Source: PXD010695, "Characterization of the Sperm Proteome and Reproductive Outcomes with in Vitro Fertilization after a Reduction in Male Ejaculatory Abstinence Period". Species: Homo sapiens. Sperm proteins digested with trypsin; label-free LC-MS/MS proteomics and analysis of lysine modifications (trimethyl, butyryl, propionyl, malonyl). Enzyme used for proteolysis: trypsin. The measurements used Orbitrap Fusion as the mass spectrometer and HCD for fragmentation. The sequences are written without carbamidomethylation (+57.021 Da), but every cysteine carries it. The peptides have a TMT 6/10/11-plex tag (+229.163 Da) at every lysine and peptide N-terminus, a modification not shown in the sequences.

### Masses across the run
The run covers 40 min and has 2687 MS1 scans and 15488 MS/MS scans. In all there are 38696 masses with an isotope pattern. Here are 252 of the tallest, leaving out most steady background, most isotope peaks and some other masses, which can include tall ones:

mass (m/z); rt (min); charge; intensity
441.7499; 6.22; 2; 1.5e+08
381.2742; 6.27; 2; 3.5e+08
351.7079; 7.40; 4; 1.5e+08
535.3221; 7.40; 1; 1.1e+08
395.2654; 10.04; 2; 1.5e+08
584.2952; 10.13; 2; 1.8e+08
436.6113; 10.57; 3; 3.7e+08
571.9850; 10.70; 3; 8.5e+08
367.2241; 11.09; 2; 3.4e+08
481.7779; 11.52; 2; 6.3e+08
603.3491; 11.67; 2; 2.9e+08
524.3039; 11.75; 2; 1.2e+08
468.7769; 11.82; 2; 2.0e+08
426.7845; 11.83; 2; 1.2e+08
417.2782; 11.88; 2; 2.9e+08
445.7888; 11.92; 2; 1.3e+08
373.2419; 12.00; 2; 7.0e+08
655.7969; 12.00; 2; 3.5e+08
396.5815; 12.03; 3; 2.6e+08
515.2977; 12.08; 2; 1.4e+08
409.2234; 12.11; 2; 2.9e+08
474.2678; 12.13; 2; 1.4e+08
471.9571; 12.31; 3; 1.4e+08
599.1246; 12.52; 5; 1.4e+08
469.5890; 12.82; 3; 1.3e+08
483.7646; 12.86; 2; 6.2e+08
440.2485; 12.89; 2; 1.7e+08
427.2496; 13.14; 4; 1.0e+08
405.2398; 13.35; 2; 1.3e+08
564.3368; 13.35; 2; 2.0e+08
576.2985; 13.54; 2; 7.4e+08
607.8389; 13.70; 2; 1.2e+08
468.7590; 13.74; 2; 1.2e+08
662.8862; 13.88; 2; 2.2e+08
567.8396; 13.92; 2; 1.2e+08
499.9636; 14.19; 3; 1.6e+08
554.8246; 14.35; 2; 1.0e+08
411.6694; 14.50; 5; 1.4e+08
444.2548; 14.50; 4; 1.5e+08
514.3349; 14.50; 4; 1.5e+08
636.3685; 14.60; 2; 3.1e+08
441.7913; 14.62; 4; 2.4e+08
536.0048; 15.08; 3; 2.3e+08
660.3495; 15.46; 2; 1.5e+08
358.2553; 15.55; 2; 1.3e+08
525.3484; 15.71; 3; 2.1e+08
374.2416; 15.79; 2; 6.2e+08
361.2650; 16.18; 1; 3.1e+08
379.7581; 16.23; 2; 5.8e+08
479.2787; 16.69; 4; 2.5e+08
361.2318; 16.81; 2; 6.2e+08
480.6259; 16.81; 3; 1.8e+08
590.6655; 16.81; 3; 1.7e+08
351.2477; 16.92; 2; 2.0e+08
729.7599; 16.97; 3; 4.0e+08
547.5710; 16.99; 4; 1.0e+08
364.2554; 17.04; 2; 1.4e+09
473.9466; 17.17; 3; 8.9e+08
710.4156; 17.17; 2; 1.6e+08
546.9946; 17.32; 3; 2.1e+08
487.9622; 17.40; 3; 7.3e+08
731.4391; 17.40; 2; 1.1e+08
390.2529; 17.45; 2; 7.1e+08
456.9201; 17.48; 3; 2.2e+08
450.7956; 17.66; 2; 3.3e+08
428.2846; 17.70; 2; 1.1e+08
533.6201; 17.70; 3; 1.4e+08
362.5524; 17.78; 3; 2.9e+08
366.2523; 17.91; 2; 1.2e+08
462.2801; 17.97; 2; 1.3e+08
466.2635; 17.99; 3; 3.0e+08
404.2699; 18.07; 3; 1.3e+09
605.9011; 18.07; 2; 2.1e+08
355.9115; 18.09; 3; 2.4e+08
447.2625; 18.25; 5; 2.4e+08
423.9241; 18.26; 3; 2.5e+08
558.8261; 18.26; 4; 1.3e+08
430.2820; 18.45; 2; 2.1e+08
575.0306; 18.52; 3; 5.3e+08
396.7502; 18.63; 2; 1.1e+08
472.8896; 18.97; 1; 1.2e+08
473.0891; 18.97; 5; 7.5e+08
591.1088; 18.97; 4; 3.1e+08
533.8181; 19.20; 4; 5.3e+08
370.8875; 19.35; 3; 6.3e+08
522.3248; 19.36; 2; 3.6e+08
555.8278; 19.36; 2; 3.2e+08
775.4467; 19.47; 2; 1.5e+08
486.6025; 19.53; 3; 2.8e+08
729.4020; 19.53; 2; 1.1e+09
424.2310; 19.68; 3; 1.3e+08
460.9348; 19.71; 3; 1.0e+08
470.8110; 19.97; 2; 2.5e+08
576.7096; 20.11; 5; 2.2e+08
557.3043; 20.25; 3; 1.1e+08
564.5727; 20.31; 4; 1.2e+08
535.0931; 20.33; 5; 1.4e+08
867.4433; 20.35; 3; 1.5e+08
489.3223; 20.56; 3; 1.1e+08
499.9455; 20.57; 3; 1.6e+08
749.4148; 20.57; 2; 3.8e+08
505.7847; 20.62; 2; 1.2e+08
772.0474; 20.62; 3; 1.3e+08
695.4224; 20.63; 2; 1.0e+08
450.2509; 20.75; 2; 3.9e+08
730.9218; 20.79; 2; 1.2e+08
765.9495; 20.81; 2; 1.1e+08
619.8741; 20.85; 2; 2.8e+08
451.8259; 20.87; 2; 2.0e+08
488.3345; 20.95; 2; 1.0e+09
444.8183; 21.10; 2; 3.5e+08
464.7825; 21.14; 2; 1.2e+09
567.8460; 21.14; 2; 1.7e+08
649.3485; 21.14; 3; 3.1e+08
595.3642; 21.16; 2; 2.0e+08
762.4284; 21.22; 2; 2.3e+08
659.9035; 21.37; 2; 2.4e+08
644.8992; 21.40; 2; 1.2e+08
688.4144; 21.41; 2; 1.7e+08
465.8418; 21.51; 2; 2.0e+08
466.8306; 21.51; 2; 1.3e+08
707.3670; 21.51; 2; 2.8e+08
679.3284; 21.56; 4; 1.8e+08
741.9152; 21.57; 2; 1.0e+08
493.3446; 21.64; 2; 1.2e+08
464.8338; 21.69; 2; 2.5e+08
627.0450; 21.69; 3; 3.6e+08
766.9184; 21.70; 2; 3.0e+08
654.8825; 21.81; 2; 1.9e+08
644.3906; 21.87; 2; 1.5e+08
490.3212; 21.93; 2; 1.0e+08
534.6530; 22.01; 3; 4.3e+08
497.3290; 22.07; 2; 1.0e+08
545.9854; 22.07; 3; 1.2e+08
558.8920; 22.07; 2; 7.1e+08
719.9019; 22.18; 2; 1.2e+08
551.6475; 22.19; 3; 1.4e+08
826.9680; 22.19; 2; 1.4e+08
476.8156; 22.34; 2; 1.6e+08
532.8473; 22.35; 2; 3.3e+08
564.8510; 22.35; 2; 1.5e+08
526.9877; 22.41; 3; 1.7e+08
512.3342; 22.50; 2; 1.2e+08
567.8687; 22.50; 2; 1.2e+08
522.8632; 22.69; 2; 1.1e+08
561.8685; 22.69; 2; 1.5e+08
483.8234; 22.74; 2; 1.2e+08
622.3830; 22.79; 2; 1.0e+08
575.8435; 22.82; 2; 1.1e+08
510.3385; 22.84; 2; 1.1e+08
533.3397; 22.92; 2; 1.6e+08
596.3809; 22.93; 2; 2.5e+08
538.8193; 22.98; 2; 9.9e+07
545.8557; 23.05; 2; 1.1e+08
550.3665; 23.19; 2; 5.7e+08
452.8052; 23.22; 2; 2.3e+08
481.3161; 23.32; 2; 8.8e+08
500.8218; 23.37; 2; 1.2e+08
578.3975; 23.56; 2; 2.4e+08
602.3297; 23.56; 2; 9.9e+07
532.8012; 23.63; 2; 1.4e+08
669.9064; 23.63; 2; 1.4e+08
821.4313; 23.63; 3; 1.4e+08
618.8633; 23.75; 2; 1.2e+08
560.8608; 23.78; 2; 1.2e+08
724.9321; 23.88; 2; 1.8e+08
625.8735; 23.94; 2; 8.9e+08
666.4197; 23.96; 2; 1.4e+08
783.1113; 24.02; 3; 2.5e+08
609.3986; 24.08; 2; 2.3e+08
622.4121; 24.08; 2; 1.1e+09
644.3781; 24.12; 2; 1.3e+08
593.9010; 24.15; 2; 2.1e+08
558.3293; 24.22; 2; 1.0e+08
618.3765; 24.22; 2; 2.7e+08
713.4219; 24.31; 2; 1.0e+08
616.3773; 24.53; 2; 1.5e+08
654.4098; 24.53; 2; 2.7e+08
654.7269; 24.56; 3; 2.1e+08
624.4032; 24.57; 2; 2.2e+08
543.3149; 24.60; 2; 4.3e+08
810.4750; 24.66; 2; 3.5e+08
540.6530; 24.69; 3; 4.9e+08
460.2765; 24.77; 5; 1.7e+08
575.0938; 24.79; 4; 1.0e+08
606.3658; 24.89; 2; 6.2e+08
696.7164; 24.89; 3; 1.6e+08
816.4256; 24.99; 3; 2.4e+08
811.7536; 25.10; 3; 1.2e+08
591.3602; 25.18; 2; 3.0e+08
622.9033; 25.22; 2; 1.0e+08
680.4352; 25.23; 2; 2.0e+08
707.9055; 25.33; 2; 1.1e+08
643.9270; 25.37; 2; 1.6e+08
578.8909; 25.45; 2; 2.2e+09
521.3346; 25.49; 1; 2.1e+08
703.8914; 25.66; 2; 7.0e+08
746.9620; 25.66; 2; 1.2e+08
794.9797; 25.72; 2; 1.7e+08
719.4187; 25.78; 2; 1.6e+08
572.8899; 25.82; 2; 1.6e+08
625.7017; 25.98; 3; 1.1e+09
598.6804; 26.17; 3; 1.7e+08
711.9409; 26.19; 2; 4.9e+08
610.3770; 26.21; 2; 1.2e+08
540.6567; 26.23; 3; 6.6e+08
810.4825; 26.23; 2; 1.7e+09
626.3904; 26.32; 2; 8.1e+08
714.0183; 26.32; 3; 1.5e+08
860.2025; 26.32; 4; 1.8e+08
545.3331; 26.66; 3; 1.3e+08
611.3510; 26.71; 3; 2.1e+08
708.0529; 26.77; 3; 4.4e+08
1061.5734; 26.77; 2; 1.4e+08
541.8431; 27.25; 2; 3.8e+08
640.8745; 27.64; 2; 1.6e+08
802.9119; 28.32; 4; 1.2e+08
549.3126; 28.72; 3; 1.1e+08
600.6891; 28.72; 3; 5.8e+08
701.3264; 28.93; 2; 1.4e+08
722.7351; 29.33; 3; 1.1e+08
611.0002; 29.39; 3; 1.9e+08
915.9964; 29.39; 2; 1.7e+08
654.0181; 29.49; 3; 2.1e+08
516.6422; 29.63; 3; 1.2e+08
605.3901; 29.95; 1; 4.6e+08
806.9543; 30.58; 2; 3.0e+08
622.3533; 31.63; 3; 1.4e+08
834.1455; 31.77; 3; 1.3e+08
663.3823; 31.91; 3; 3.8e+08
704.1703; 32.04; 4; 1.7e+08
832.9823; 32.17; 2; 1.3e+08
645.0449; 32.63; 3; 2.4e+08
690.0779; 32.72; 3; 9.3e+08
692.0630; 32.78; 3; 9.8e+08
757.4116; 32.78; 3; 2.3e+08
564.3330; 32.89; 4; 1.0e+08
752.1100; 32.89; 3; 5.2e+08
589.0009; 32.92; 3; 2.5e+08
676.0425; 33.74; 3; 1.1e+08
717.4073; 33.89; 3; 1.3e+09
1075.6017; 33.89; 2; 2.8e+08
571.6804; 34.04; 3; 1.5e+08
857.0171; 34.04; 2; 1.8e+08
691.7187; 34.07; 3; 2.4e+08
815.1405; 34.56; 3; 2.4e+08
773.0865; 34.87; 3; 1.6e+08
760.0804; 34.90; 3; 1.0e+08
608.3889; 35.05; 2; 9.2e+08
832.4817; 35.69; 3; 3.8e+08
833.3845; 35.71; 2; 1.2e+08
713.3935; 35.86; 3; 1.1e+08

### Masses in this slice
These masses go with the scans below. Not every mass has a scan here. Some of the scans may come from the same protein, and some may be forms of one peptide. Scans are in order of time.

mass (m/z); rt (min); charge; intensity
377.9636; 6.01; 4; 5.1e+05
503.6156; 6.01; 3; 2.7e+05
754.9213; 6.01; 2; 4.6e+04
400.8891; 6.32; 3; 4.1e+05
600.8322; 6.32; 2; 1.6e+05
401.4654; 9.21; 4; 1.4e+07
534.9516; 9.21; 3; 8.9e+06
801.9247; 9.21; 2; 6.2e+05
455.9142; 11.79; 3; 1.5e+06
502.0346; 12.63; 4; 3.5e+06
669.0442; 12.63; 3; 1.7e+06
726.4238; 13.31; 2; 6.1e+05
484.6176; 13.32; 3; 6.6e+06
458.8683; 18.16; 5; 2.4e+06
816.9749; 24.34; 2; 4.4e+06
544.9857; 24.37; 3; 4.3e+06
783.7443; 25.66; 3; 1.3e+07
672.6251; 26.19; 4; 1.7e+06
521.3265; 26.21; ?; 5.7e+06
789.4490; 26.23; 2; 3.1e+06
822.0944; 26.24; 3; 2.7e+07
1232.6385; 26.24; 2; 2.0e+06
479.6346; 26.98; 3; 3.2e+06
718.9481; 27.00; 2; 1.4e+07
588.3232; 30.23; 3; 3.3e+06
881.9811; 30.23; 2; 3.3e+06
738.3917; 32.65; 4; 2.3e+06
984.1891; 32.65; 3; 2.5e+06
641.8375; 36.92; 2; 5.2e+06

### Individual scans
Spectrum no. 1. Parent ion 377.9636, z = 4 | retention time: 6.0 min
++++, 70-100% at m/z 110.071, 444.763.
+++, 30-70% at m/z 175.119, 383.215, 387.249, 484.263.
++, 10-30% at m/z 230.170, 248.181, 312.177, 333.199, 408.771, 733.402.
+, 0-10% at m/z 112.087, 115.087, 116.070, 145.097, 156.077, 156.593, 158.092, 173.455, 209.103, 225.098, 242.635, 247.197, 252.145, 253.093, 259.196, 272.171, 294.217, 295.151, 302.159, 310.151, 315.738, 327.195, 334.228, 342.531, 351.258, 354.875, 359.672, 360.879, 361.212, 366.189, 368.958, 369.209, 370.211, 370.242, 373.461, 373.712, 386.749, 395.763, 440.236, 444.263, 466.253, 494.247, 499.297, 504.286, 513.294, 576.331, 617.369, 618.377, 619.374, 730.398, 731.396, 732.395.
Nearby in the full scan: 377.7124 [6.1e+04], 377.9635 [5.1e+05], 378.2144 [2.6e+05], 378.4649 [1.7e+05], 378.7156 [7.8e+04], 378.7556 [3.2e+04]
Match: KADN(deam)HTAHR (confident, 98%)
Protein: Testis-specific expressed protein 55 (TEX55, Q96M34)
Fragment annotation: 110.07 imm(H), 112.09 imm(R-NH3), 156.59 y2²⁺, 158.09 y1-NH3, 175.12 y1, 209.10 int AH, 225.10 int N(deam)H-CO, 230.17 cleaved tag, 242.64 y4²⁺, 253.09 int N(deam)H, 294.22 b1²⁺, 295.15 y2-NH3, 302.16 y5-H2O²⁺, 310.15 int HTA, 312.18 y2, 342.53 b5³⁺, 359.67 y6-H2O²⁺, 366.19 y3-NH3, 373.46 prec-H2O⁴⁺, 373.71 prec-H2O⁴⁺ 13C, 383.22 y3, 387.25 b3²⁺, 444.76 b4²⁺, 466.25 y4-H2O, 484.26 y4, 504.29 b5-H2O²⁺, 513.29 b5²⁺

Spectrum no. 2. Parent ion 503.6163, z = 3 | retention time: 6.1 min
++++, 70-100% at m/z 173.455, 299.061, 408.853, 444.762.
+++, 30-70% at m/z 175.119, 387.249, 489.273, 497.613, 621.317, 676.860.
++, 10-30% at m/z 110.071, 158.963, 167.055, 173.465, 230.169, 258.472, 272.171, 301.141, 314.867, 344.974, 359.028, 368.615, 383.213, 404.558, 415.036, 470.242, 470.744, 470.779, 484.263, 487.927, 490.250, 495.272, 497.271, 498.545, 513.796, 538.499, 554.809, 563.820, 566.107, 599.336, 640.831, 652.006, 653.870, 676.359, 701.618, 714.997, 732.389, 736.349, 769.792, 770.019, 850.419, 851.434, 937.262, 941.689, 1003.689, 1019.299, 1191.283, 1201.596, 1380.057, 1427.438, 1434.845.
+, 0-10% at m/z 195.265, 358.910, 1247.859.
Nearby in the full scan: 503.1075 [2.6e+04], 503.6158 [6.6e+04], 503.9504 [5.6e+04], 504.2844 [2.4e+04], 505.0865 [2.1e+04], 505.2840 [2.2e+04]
The same neutral mass as scan 1, at another charge and at about the same time. The peaks in common include scan 1's b3²⁺, b4²⁺, y1, y3 and y4.
Match: KADN(deam)HTAHR (confident, 99%)
Protein: Testis-specific expressed protein 55 (TEX55, Q96M34)
Fragment annotation: 110.07 imm(H), 175.12 y1, 230.17 cleaved tag, 383.21 y3, 387.25 b3²⁺, 444.76 b4²⁺, 484.26 y4, 497.61 prec-H2O³⁺, 554.81 b6-H2O²⁺, 563.82 b6²⁺, 599.34 b7²⁺, 621.32 y5, 736.35 y6

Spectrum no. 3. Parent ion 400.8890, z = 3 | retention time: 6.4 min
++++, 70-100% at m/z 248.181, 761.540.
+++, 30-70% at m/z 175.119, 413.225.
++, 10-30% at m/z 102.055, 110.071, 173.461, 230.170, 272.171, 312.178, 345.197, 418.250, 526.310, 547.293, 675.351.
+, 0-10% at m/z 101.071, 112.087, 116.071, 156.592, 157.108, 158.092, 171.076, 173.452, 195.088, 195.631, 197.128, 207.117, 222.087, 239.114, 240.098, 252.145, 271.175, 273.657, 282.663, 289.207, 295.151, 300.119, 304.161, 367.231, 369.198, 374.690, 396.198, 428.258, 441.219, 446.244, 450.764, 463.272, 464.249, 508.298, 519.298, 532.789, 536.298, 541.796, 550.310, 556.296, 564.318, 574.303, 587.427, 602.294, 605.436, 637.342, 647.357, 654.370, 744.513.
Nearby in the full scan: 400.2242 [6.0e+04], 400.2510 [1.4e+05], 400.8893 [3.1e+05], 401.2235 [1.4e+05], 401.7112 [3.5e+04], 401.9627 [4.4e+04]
Match: TSEQITHR (confident, 99%)
Protein: Testis-specific expressed protein 55 (TEX55, Q96M34)
Fragment annotation: 101.07 imm(Q), 102.06 imm(E), 110.07 imm(H), 112.09 imm(R-NH3), 156.59 y2²⁺, 157.11 y1-H2O, 158.09 y1-NH3, 175.12 y1, 207.12 y3²⁺, 230.17 cleaved tag, 295.15 y2-NH3, 312.18 y2, 396.20 y3-NH3, 413.23 y3, 418.25 b2, 508.30 y4-H2O, 519.30 a3, 526.31 y4, 547.29 b3, 637.34 y5-NH3, 647.36 a4, 654.37 y5, 675.35 b4

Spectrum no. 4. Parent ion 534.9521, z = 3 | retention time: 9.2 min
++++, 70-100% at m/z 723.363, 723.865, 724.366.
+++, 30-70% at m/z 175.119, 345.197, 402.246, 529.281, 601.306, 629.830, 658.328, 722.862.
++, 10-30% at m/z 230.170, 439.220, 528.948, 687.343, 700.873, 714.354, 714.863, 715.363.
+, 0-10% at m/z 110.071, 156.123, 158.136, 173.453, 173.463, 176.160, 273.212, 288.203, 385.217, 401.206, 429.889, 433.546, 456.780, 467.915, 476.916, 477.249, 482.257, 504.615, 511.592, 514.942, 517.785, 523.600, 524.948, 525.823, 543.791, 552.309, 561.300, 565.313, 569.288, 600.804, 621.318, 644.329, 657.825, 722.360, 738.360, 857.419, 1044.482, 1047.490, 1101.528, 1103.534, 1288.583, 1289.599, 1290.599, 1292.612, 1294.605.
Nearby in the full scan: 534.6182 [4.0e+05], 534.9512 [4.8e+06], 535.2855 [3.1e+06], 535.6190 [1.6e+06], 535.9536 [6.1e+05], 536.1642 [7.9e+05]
Match: DHSCKDNIR (confident, 99%)
Protein: EF-hand domain-containing protein 1 (EFHC1, Q5JVL4)
Fragment annotation: 110.07 imm(H), 175.12 y1, 230.17 cleaved tag, 288.20 y2, 345.20 b1, 385.22 y3-NH3, 402.25 y3, 482.26 b2, 517.79 y6²⁺, 528.95 prec-H2O³⁺, 529.28 prec-NH3³⁺, 543.79 b5²⁺, 561.30 y7²⁺, 569.29 b3, 601.31 b6²⁺, 621.32 y8-NH3²⁺, 629.83 y8²⁺, 658.33 b7²⁺, 714.86 b8²⁺, 715.36 b8²⁺ 13C

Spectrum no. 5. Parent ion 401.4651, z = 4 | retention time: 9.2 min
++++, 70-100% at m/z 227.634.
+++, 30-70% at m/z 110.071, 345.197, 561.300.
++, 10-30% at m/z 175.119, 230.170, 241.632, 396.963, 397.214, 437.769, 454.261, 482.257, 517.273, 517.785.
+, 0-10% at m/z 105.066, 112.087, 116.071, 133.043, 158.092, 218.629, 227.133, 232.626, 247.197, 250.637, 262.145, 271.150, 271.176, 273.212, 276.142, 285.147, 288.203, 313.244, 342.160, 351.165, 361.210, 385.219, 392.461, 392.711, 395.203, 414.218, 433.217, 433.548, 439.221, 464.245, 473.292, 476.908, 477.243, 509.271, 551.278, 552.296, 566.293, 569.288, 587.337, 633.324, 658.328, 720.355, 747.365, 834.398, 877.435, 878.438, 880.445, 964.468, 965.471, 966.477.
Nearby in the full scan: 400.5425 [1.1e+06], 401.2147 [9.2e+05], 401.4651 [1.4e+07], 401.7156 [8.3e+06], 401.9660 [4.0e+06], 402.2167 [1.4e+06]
The same neutral mass as scan 4, in a different charge state and at about the same time. Shared peaks include that scan's b1, b2, b3, b7²⁺, y1, y2, y6²⁺ and y7²⁺.
Match: DHSCKDNIR (confident, 99%)
Protein: EF-hand domain-containing protein 1 (EFHC1, Q5JVL4)
Fragment annotation: 110.07 imm(H), 112.09 imm(R-NH3), 133.04 imm(C(cam)), 158.09 y1-NH3, 175.12 y1, 230.17 cleaved tag, 232.63 b2-H2O²⁺, 241.63 b2²⁺, 271.18 y2-NH3, 276.14 b3-H2O²⁺, 285.15 b3²⁺, 288.20 y2, 345.20 b1, 385.22 y3-NH3, 396.96 prec-H2O⁴⁺, 397.21 prec-NH3⁴⁺, 437.77 y5²⁺, 439.22 b7³⁺, 454.26 a2, 464.25 b2-H2O, 473.29 int KD, 482.26 b2, 509.27 y6-NH3²⁺, 517.27 y4, 517.79 y6²⁺, 551.28 b3-H2O, 552.30 y7-H2O²⁺, 561.30 y7²⁺, 569.29 b3, 587.34 int KDN, 633.32 int CKD, 658.33 b7²⁺, 720.36 int SCKD, 747.37 int CKDN

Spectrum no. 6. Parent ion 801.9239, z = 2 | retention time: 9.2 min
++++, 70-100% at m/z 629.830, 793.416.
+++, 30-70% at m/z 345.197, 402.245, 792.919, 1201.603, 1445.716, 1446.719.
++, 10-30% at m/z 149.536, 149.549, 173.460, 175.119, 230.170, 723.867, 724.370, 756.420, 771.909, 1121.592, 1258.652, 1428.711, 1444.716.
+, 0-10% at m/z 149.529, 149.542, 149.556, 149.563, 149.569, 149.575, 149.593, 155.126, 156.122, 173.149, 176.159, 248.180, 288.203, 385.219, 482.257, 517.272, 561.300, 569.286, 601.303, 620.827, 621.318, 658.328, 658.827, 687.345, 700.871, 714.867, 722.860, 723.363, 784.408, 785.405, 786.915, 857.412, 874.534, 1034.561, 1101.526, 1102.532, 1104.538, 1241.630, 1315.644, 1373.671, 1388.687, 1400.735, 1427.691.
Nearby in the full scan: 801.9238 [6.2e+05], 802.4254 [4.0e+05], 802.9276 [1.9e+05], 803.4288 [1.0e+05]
The same neutral mass as scan 4, in a different charge state and at about the same time. Shared peaks include scan 4's b6²⁺, b7²⁺, b8²⁺, y1, y2, y3, y7²⁺ and y8²⁺.
Match: DHSCKDNIR (confident, 99%)
Protein: EF-hand domain-containing protein 1 (EFHC1, Q5JVL4)
Fragment annotation: 175.12 y1, 230.17 cleaved tag, 288.20 y2, 345.20 b1, 385.22 y3-NH3, 402.25 y3, 482.26 b2, 517.27 y4, 561.30 y7²⁺, 569.29 b3, 601.30 b6²⁺, 620.83 y8-H2O²⁺, 621.32 y8-NH3²⁺, 629.83 y8²⁺, 658.33 b7²⁺, 658.83 b7²⁺ 13C, 714.87 b8²⁺, 792.92 prec-H2O²⁺, 793.42 prec-NH3²⁺, 874.53 y5, 1034.56 y6, 1121.59 y7, 1201.60 b6, 1241.63 y8-NH3, 1258.65 y8, 1315.64 b7

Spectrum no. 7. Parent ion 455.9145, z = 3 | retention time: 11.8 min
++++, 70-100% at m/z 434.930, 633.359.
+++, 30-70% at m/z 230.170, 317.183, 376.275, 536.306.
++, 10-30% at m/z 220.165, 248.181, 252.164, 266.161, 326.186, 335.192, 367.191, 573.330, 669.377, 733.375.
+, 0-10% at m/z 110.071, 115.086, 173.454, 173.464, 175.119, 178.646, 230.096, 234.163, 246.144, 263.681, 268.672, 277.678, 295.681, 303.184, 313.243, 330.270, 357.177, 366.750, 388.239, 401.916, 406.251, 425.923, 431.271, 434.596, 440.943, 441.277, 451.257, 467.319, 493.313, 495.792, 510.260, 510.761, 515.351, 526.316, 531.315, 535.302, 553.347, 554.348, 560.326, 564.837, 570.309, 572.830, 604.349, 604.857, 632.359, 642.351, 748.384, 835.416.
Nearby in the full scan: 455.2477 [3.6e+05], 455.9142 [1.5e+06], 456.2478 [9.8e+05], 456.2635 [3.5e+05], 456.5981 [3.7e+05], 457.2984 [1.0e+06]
Match: M(ox)LQDCPK (tentative, 45%) or M(ox)LQDPCK (doubtful, 25%)
Protein: MAP kinase-activated protein kinase 2 (MAPKAPK2, P49137), if the peptide is right
Fragment annotation under the best match: 230.17 cleaved tag, 317.18 y3²⁺, 357.18 int LQD, 376.28 y1, 554.35 b3-CH4SO, 633.36 y3, 669.38 b4-CH4SO, 733.38 b4, 748.38 y4

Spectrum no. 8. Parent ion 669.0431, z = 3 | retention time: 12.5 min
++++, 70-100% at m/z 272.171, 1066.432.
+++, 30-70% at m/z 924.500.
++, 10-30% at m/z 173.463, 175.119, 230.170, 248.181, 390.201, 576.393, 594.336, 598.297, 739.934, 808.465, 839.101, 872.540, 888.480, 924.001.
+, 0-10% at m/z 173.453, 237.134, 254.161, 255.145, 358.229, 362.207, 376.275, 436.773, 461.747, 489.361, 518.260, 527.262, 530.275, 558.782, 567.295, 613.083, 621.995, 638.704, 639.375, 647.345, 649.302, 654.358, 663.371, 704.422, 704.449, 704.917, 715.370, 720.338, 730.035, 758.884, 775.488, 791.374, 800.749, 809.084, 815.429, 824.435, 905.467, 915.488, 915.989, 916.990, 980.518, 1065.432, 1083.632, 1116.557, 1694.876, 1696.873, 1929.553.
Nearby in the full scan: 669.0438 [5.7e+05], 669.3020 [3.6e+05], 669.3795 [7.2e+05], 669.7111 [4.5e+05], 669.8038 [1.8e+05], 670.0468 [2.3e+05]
Match: CHAAPRPNPAQSLK (confident, 99%)
Protein: Sperm acrosome developmental regulator (SPACDR, Q8IZ16)
Fragment annotation: 230.17 cleaved tag, 362.21 a1, 376.28 y1, 390.20 b1, 436.77 y6²⁺, 461.75 b6²⁺, 489.36 y2, 527.26 b2, 558.78 b8-NH3²⁺, 567.30 b8²⁺, 576.39 y3, 598.30 b3, 663.37 prec-NH3³⁺, 704.42 y11²⁺, 704.45 y4, 715.37 b11²⁺, 739.93 y12²⁺, 758.88 b12²⁺, 775.49 y5, 808.47 y13²⁺, 815.43 b13²⁺, 872.54 y6, 905.47 b6-NH3, 1083.63 y8, 1116.56 b8-NH3

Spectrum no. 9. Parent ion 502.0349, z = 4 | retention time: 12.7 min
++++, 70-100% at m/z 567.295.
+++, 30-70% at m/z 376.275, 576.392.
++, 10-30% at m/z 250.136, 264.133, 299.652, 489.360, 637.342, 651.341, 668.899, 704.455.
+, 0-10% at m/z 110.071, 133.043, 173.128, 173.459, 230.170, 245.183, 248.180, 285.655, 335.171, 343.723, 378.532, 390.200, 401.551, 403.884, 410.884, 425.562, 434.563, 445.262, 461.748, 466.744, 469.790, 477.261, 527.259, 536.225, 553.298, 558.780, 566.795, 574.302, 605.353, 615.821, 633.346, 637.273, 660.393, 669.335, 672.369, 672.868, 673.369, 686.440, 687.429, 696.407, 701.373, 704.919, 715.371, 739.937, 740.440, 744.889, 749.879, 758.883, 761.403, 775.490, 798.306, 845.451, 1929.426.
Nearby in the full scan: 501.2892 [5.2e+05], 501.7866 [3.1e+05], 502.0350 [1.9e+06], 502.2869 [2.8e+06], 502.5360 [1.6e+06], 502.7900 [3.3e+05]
The same neutral mass as scan 8, at another charge and at about the same time. The peaks in common include that scan's b11²⁺, b12²⁺, y1, y2, y3, y4, y5 and y12²⁺.
Match: CHAAPRPNPAQSLK (confident, 99%)
Protein: Sperm acrosome developmental regulator (SPACDR, Q8IZ16)
Fragment annotation: 110.07 imm(H), 133.04 imm(C(cam)), 230.17 cleaved tag, 245.18 y2²⁺, 264.13 b2²⁺, 299.65 b3²⁺, 335.17 b4²⁺, 343.72 y4-H2O²⁺, 376.28 y1, 378.53 b8³⁺, 390.20 b1, 410.88 b9³⁺, 434.56 b10³⁺, 461.75 b6²⁺, 489.36 y2, 527.26 b2, 558.78 b8-NH3²⁺, 567.30 b8²⁺, 576.39 y3, 615.82 b9²⁺, 633.35 int PRPNPA, 651.34 b10²⁺, 668.90 y10²⁺, 669.34 b4, 686.44 y4-H2O, 687.43 y4-NH3, 704.46 y4, 715.37 b11²⁺, 739.94 y12²⁺, 749.88 b12-H2O²⁺, 758.88 b12²⁺, 775.49 y5

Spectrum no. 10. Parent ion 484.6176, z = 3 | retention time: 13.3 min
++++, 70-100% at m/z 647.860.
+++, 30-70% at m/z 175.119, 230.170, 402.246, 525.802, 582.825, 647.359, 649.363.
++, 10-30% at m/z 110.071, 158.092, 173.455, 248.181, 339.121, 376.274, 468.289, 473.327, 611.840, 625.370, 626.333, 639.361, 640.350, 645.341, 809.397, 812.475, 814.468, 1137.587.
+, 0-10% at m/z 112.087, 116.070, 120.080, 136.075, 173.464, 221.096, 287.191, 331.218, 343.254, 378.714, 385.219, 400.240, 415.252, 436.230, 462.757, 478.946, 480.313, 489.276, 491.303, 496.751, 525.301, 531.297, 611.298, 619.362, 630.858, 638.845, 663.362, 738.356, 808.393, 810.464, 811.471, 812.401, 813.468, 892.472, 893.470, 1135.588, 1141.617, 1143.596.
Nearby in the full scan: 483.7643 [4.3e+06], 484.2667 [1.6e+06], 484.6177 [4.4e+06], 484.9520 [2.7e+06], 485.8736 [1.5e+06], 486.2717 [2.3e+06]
Match: GQYKDNIR (confident, 99%)
Protein: Histone-lysine N-methyltransferase SETD7 (SETD7, Q8WTS6)
Fragment annotation: 112.09 imm(R-NH3), 136.08 imm(Y), 158.09 y1-NH3, 175.12 y1, 230.17 cleaved tag, 287.19 b1, 385.22 y3-NH3, 402.25 y3, 415.25 b2, 468.29 b4²⁺, 478.95 prec-NH3³⁺, 525.80 b5²⁺, 582.83 b6²⁺, 630.86 b7-NH3²⁺, 639.36 b7²⁺

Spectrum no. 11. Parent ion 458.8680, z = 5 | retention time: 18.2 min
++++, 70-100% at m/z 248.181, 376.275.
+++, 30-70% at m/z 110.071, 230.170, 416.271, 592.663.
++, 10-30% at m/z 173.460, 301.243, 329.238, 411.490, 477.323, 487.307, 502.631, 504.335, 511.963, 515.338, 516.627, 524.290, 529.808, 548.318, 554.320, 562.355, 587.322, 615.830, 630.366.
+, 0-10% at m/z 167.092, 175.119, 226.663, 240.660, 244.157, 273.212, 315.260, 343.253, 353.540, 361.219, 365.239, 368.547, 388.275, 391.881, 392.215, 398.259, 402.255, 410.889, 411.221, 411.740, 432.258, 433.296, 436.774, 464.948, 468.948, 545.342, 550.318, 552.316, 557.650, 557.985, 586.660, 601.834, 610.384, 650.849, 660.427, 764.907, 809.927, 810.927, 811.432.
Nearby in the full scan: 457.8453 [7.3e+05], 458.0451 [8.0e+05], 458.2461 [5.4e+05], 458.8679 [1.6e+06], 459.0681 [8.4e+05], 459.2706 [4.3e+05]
Match: unassigned

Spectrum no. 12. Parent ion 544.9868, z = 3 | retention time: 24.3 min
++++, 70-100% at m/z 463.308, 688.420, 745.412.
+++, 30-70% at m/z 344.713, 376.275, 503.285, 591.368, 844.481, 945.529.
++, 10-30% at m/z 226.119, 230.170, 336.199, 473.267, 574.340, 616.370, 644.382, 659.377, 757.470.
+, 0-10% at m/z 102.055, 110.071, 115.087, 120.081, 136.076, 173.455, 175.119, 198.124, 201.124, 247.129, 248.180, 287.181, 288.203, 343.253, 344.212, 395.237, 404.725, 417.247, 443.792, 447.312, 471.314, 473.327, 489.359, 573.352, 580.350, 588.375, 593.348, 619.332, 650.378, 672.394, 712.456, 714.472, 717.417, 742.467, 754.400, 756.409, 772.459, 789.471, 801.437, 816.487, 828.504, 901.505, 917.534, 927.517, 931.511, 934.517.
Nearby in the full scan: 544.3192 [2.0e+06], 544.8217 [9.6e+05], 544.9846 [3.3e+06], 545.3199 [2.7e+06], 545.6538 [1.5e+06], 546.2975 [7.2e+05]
Match: LCIEVTPQSK (confident, 99%)
Protein: ATP-binding cassette sub-family E member 1 (ABCE1, P61221)
Fragment annotation: 102.06 imm(E), 198.12 int PQ-CO, 201.12 int VT, 226.12 int PQ, 230.17 cleaved tag, 287.18 y3-H2O²⁺, 336.20 y4-NH3²⁺, 343.25 b1, 344.71 y4²⁺, 376.28 y1, 395.24 y5²⁺, 463.31 y2, 503.29 b2, 573.35 y3-H2O, 574.34 y3-NH3, 588.38 a3, 591.37 y3, 616.37 b3, 688.42 y4, 717.42 a4, 745.41 b4, 789.47 y5, 816.49 a5, 844.48 b5, 917.53 a6, 927.52 b6-H2O, 945.53 b6

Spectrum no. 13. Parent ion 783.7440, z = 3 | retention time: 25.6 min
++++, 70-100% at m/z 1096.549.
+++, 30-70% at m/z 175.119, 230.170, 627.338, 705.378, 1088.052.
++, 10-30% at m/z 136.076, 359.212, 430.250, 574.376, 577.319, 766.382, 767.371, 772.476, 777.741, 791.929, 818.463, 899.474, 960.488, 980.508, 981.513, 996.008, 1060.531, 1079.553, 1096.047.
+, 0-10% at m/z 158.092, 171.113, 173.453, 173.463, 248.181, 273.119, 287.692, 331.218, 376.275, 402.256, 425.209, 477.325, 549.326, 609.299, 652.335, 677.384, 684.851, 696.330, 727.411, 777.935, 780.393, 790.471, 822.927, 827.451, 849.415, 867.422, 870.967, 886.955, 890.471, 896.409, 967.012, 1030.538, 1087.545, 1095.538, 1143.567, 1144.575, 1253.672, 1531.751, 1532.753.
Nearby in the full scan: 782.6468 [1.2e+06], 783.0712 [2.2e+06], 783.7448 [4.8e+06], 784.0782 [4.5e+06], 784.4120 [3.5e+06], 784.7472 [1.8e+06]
Match: EAFQIYDKEASGYVDR (confident, 99%)
Protein: EF-hand domain-containing protein 1 (EFHC1, Q5JVL4)
Fragment annotation: 136.08 imm(Y), 158.09 y1-NH3, 175.12 y1, 230.17 cleaved tag, 273.12 y2-NH3, 331.22 a1, 359.21 b1, 402.26 a2, 430.25 b2, 549.33 a3, 577.32 b3, 609.30 y5, 627.34 y9²⁺, 677.38 a4, 684.85 y10²⁺, 696.33 y6, 705.38 b4, 727.41 b8²⁺, 766.38 y11²⁺, 767.37 y7, 777.74 prec-H2O³⁺, 790.47 a5, 791.93 b9²⁺, 818.46 b5, 822.93 y12²⁺, 827.45 b10²⁺, 870.97 b11²⁺, 886.96 y13²⁺, 890.47 b12-H2O²⁺, 896.41 y8, 899.47 b12²⁺, 960.49 y14²⁺, 996.01 y15²⁺, 1030.54 b14²⁺, 1088.05 b15²⁺, 1096.55 b7, 1253.67 y9, 1531.75 y11, 1532.75 y11 13C

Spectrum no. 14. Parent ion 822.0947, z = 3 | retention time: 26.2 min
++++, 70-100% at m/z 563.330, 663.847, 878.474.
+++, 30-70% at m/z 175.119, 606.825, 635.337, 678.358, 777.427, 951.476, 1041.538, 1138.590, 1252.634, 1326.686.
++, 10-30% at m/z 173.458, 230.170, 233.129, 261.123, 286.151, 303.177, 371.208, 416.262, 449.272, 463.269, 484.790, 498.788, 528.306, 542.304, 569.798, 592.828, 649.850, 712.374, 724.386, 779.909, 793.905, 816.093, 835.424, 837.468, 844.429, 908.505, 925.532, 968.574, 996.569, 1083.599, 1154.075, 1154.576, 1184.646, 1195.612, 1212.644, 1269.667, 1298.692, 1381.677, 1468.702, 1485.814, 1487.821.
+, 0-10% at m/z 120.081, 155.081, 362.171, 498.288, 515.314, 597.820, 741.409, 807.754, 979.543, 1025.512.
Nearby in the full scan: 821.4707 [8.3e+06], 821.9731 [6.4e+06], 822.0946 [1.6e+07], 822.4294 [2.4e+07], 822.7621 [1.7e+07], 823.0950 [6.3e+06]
Match: ERPELAASEGGPYTVDFLQR (confident, 98%)
Protein: Speriolin (SPATC1, Q76KD6)
Fragment annotation: 120.08 imm(F), 155.08 int GP, 175.12 y1, 230.17 cleaved tag, 233.13 int PY-CO, 261.12 int PY, 286.15 y2-NH3, 303.18 y2, 362.17 int PYT, 371.21 b4²⁺, 416.26 y3, 463.27 b6²⁺, 498.29 b2-NH3, 498.79 b7²⁺, 515.31 b2, 542.30 b8²⁺, 563.33 y4, 569.80 y9²⁺, 597.82 b9-H2O²⁺, 606.83 b9²⁺, 635.34 b10²⁺, 663.85 b11²⁺, 678.36 y5, 712.37 b12²⁺, 724.39 b4-NH3, 741.41 b4, 777.43 y6, 793.91 b13²⁺, 816.09 prec-H2O³⁺, 835.42 b14-H2O²⁺, 837.47 b5-NH3, 844.43 b14²⁺, 878.47 y7, 908.51 b6-NH3, 925.53 b6, 951.48 b16²⁺, 968.57 a7, 979.54 b7-NH3, 996.57 b7, 1041.54 y8, 1083.60 b8, 1138.59 y9, 1184.65 a9, 1195.61 y10, 1212.64 b9, 1252.63 y11, 1269.67 b10, 1298.69 a11, 1326.69 b11, 1381.68 y12, 1468.70 y13

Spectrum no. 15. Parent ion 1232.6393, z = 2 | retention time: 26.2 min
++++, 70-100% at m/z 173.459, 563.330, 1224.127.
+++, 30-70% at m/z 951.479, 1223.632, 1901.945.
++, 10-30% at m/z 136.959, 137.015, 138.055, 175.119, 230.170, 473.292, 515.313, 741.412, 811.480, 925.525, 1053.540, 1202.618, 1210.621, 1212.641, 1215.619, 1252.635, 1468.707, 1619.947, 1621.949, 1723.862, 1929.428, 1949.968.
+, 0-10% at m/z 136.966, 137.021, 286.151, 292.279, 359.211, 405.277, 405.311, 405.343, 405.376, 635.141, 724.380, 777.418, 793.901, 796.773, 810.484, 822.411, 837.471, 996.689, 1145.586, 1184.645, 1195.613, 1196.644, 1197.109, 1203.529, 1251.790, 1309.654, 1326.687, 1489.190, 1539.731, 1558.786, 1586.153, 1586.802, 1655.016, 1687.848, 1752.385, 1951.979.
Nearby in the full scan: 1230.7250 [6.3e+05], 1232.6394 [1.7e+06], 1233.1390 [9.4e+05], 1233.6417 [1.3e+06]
Same neutral mass as scan 14, in a different charge state and at about the same time. Recurring here: that scan's b13²⁺, b16²⁺, y1, y4, y6, y10, y11 and y13.
Match: ERPELAASEGGPYTVDFLQR (confident, 99%)
Protein: Speriolin (SPATC1, Q76KD6)
Fragment annotation: 175.12 y1, 230.17 cleaved tag, 286.15 y2-NH3, 359.21 b1, 515.31 b2, 563.33 y4, 724.38 b4-NH3, 741.41 b4, 777.42 y6, 793.90 b13²⁺, 837.47 b5-NH3, 925.53 b6, 951.48 b16²⁺, 1053.54 y19²⁺, 1145.59 b19²⁺, 1184.65 a9, 1195.61 y10, 1212.64 b9, 1223.63 prec-H2O²⁺, 1224.13 prec-NH3²⁺, 1252.64 y11, 1309.65 b11-NH3, 1326.69 b11, 1468.71 y13, 1539.73 y14, 1586.80 b13, 1687.85 b14, 1723.86 y16, 1901.95 b16, 1949.97 y18

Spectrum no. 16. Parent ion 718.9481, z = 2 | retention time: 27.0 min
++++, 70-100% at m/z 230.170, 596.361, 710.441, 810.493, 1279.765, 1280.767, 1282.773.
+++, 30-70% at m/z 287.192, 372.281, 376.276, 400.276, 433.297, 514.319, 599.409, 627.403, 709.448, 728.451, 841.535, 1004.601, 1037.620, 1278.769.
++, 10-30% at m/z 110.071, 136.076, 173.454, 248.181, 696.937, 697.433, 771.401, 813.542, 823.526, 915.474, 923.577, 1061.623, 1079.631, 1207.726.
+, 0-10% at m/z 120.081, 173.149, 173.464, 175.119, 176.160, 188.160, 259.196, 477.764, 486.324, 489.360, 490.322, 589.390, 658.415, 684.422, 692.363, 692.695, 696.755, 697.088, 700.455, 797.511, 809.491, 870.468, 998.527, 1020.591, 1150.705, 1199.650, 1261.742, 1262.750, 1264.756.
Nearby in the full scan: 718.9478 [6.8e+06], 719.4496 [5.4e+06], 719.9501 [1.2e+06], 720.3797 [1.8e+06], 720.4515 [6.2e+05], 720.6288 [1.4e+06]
Match: GINITIYGK (confident, 99%)
Protein: EF-hand domain-containing protein 1 (EFHC1, Q5JVL4)
Fragment annotation: 136.08 imm(Y), 230.17 cleaved tag, 259.20 a1, 287.19 b1, 372.28 a2, 376.28 y1, 400.28 b2, 433.30 y2, 486.32 a3, 514.32 b3, 596.36 y3, 599.41 a4, 627.40 b4, 700.46 a5, 709.45 y4, 710.44 prec-NH3²⁺, 728.45 b5, 810.49 y5, 813.54 a6, 823.53 b6-H2O, 841.54 b6, 923.58 y6, 1004.60 b7, 1020.59 y7-NH3, 1037.62 y7, 1061.62 b8, 1150.71 y8

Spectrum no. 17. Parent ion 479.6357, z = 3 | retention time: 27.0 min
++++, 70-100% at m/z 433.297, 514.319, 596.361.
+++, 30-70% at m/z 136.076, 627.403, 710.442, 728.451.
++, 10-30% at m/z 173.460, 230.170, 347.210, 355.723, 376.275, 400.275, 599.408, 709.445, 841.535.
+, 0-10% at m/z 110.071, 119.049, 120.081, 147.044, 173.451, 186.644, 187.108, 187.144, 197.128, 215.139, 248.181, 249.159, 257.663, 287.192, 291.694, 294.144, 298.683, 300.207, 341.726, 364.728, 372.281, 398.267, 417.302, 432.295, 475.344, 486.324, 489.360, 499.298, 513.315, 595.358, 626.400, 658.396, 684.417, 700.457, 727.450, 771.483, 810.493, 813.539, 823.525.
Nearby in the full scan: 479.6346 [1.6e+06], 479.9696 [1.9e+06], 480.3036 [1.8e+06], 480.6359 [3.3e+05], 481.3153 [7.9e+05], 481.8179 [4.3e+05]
Same neutral mass as scan 16, in a different charge state and at about the same time. The peaks in common include that scan's b4, b5, b6, y1, y2, y3, y4 and y5.
Match: GINITIYGK (confident, 99%)
Protein: EF-hand domain-containing protein 1 (EFHC1, Q5JVL4)
Fragment annotation: 136.08 imm(Y), 187.14 int IT-CO, 197.13 int IT-H2O, 215.14 int IT, 230.17 cleaved tag, 287.19 b1, 298.68 y3²⁺, 372.28 a2, 376.28 y1, 400.28 b2, 433.30 y2, 486.32 a3, 514.32 b3, 596.36 y3, 599.41 a4, 627.40 b4, 700.46 a5, 709.45 y4, 710.44 b5-H2O, 728.45 b5, 810.49 y5, 813.54 a6, 823.53 b6-H2O, 841.54 b6

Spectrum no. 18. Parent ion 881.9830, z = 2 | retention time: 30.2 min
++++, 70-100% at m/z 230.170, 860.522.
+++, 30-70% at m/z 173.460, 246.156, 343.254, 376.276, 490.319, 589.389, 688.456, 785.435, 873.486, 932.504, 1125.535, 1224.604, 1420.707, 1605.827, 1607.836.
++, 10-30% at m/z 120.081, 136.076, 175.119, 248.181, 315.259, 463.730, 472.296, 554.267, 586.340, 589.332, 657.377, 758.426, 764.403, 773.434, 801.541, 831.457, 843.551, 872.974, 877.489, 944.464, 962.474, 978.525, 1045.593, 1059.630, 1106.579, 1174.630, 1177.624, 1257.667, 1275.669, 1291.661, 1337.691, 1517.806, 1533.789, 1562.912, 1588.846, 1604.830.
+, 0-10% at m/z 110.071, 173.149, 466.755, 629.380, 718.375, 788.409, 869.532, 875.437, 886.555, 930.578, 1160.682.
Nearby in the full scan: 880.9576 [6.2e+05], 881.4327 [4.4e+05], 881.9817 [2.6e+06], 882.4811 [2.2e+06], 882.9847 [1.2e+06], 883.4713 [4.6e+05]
Match: IENAQFLETIEAR (confident, 99%)
Protein: Cilia- and flagella-associated protein 263 (CFAP263, Q9H0I3)
Fragment annotation: 120.08 imm(F), 175.12 y1, 230.17 cleaved tag, 246.16 y2, 315.26 a1, 343.25 b1, 472.30 b2, 586.34 b3, 589.33 y5, 629.38 a4, 657.38 b4, 718.38 y6, 785.44 b5, 831.46 y7, 872.97 prec-H2O²⁺, 932.50 b6, 978.53 y8, 1045.59 b7, 1106.58 y9, 1174.63 b8, 1177.62 y10, 1257.67 b9-H2O, 1275.67 b9, 1291.66 y11, 1420.71 y12, 1517.81 b11, 1588.85 b12

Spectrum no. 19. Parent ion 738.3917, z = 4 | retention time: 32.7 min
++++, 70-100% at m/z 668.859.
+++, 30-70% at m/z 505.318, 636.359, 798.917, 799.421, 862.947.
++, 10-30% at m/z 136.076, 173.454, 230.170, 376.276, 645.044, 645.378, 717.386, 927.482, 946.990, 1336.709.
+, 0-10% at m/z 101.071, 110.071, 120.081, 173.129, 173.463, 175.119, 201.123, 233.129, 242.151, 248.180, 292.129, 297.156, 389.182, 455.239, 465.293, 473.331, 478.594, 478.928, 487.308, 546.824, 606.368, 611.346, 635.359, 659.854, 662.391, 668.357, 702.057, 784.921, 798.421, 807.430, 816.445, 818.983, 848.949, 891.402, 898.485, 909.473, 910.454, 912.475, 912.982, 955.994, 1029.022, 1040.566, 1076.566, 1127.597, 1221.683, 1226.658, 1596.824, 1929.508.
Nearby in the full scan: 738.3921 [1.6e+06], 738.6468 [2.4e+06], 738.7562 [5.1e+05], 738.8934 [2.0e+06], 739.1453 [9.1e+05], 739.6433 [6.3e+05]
Match: RFPSIVYEDPYQVSLQYMEK (confident, 99%)
Protein: Testis-specific expressed protein 55 (TEX55, Q96M34)
Fragment annotation: 101.07 imm(Q), 120.08 imm(F), 136.08 imm(Y), 173.13 int SI-CO, 201.12 int SI, 230.17 cleaved tag, 242.15 int LQ, 292.13 int YQ, 376.28 y1, 389.18 int PYQ, 455.24 y5-H2O²⁺, 465.29 b6²⁺, 487.31 y2-H2O, 505.32 y2, 546.82 b7²⁺, 611.35 b8²⁺, 636.36 y3, 659.85 b9-H2O²⁺, 668.86 b9²⁺, 717.39 b10²⁺, 798.92 b11²⁺, 799.42 y4, 862.95 b12²⁺, 909.47 y5-H2O, 910.45 y5-NH3, 912.48 b13²⁺, 912.98 b13²⁺ 13C, 927.48 y5, 946.99 b14-H2O²⁺, 955.99 b14²⁺, 1040.57 y6, 1076.57 b16²⁺, 1127.60 y7, 1221.68 b8, 1226.66 y8, 1336.71 b9, 1596.82 b11

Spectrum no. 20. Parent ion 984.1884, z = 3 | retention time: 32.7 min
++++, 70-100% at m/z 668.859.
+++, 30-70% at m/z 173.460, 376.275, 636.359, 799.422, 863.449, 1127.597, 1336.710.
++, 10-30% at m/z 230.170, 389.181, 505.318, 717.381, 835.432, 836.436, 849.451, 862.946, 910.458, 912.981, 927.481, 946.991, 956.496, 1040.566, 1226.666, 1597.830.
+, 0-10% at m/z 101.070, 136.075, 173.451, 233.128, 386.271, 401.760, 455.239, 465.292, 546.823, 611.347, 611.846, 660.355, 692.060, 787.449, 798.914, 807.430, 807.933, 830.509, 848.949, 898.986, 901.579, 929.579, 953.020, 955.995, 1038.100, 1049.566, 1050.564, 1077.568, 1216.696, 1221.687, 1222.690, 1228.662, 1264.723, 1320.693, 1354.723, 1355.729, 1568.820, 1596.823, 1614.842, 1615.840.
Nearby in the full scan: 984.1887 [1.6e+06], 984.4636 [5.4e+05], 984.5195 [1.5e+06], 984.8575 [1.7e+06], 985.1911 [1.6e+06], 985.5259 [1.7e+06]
Same neutral mass as scan 19, at another charge and at about the same time. The peaks in common include scan 19's y1, y2, y3, y4, y5, y6, y7 and y8.
Match: RFPSIVYEDPYQVSLQYMEK (confident, 99%)
Protein: Testis-specific expressed protein 55 (TEX55, Q96M34)
Fragment annotation: 101.07 imm(Q), 136.08 imm(Y), 230.17 cleaved tag, 376.28 y1, 386.27 b1, 389.18 int PYQ, 455.24 y5-H2O²⁺, 465.29 b6²⁺, 505.32 y2, 546.82 b7²⁺, 611.35 b8²⁺, 611.85 b8²⁺ 13C, 636.36 y3, 668.86 b9²⁺, 717.38 b10²⁺, 798.91 b11²⁺, 799.42 y4, 830.51 b5, 862.95 b12²⁺, 863.45 b12²⁺ 13C, 901.58 a6, 910.46 y5-NH3, 927.48 y5, 929.58 b6, 946.99 b14-H2O²⁺, 956.00 b14²⁺, 956.50 b14²⁺ 13C, 1040.57 y6, 1127.60 y7, 1221.69 b8, 1222.69 b8 13C, 1226.67 y8, 1336.71 b9, 1354.72 y9, 1355.73 y9 13C, 1596.82 b11, 1597.83 b11 13C, 1614.84 y11, 1615.84 y11 13C

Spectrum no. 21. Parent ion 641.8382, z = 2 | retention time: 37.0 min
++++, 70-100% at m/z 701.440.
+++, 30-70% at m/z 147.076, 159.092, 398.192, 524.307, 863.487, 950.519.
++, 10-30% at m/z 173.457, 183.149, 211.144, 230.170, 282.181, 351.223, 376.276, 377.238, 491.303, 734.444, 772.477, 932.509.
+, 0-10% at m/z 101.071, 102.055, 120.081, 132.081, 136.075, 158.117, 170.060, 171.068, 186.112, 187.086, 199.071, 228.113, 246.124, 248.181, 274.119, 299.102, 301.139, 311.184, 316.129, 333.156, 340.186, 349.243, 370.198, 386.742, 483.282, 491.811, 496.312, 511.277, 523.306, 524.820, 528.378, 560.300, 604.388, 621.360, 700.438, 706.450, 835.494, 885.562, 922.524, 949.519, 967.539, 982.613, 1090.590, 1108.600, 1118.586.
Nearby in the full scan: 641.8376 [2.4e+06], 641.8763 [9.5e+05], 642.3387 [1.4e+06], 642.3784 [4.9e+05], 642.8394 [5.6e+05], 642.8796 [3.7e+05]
Match: FFPLESWQ (confident, 99%)
Protein: D-dopachrome decarboxylase (DDT, P30046)
Fragment annotation: 101.07 imm(Q), 102.06 imm(E), 120.08 imm(F), 147.08 y1, 159.09 imm(W), 183.15 int PL-CO, 211.14 int PL, 230.17 cleaved tag, 246.12 int SW-CO, 274.12 int SW, 316.13 y2-NH3, 333.16 y2, 340.19 int PLE, 349.24 a1, 377.24 b1, 496.31 a2, 524.31 b2, 621.36 b3, 706.45 a4, 734.44 b4, 835.49 a5, 863.49 b5, 922.52 a6, 932.51 b6-H2O, 950.52 b6, 1118.59 b7-H2O

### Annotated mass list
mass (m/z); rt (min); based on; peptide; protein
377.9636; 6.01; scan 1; KADN(deam)HTAHR; TEX55
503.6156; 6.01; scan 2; KADN(deam)HTAHR; TEX55
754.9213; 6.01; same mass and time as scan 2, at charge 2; KADN(deam)HTAHR; TEX55
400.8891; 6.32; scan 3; TSEQITHR; TEX55
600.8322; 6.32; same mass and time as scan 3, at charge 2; TSEQITHR; TEX55
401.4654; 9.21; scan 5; DHSCKDNIR; EFHC1
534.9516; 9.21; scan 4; DHSCKDNIR; EFHC1
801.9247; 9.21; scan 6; DHSCKDNIR; EFHC1
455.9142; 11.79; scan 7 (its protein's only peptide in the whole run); M(ox)LQDCPK (only a guess); MAPKAPK2, if the peptide is right (rests on one peptide)
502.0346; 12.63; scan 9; CHAAPRPNPAQSLK; SPACDR
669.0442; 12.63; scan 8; CHAAPRPNPAQSLK; SPACDR
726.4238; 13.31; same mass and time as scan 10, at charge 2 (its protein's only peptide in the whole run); GQYKDNIR; SETD7 (rests on one peptide)
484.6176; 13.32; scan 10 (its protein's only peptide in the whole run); GQYKDNIR; SETD7 (rests on one peptide)
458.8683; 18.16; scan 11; unknown; -
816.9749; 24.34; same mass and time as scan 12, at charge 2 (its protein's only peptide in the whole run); LCIEVTPQSK; ABCE1 (rests on one peptide)
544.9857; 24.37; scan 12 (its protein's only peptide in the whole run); LCIEVTPQSK; ABCE1 (rests on one peptide)
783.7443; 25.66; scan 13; EAFQIYDKEASGYVDR; EFHC1
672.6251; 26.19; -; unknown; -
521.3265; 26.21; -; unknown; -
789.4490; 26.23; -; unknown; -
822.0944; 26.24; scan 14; ERPELAASEGGPYTVDFLQR; SPATC1
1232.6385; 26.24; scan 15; ERPELAASEGGPYTVDFLQR; SPATC1
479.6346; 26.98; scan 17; GINITIYGK; EFHC1
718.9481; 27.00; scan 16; GINITIYGK; EFHC1
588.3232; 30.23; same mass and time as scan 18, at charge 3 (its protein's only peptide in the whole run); IENAQFLETIEAR; CFAP263 (rests on one peptide)
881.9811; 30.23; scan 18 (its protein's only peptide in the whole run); IENAQFLETIEAR; CFAP263 (rests on one peptide)
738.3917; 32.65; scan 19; RFPSIVYEDPYQVSLQYMEK; TEX55
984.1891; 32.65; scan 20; RFPSIVYEDPYQVSLQYMEK; TEX55
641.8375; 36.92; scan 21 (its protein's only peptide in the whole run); FFPLESWQ; DDT (rests on one peptide)

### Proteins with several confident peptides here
- Scans 1, 2, 3, 19 and 20: 3 peptides of Testis-specific expressed protein 55 (TEX55, Q96M34). These scans cover residues 42-50, 206-213 and 487-506 of its 536 residues.
- Scans 4, 5, 6, 13, 16 and 17: 3 peptides of EF-hand domain-containing protein 1 (EFHC1, Q5JVL4). These scans cover residues 171-179 and 572-596 of its 640 residues.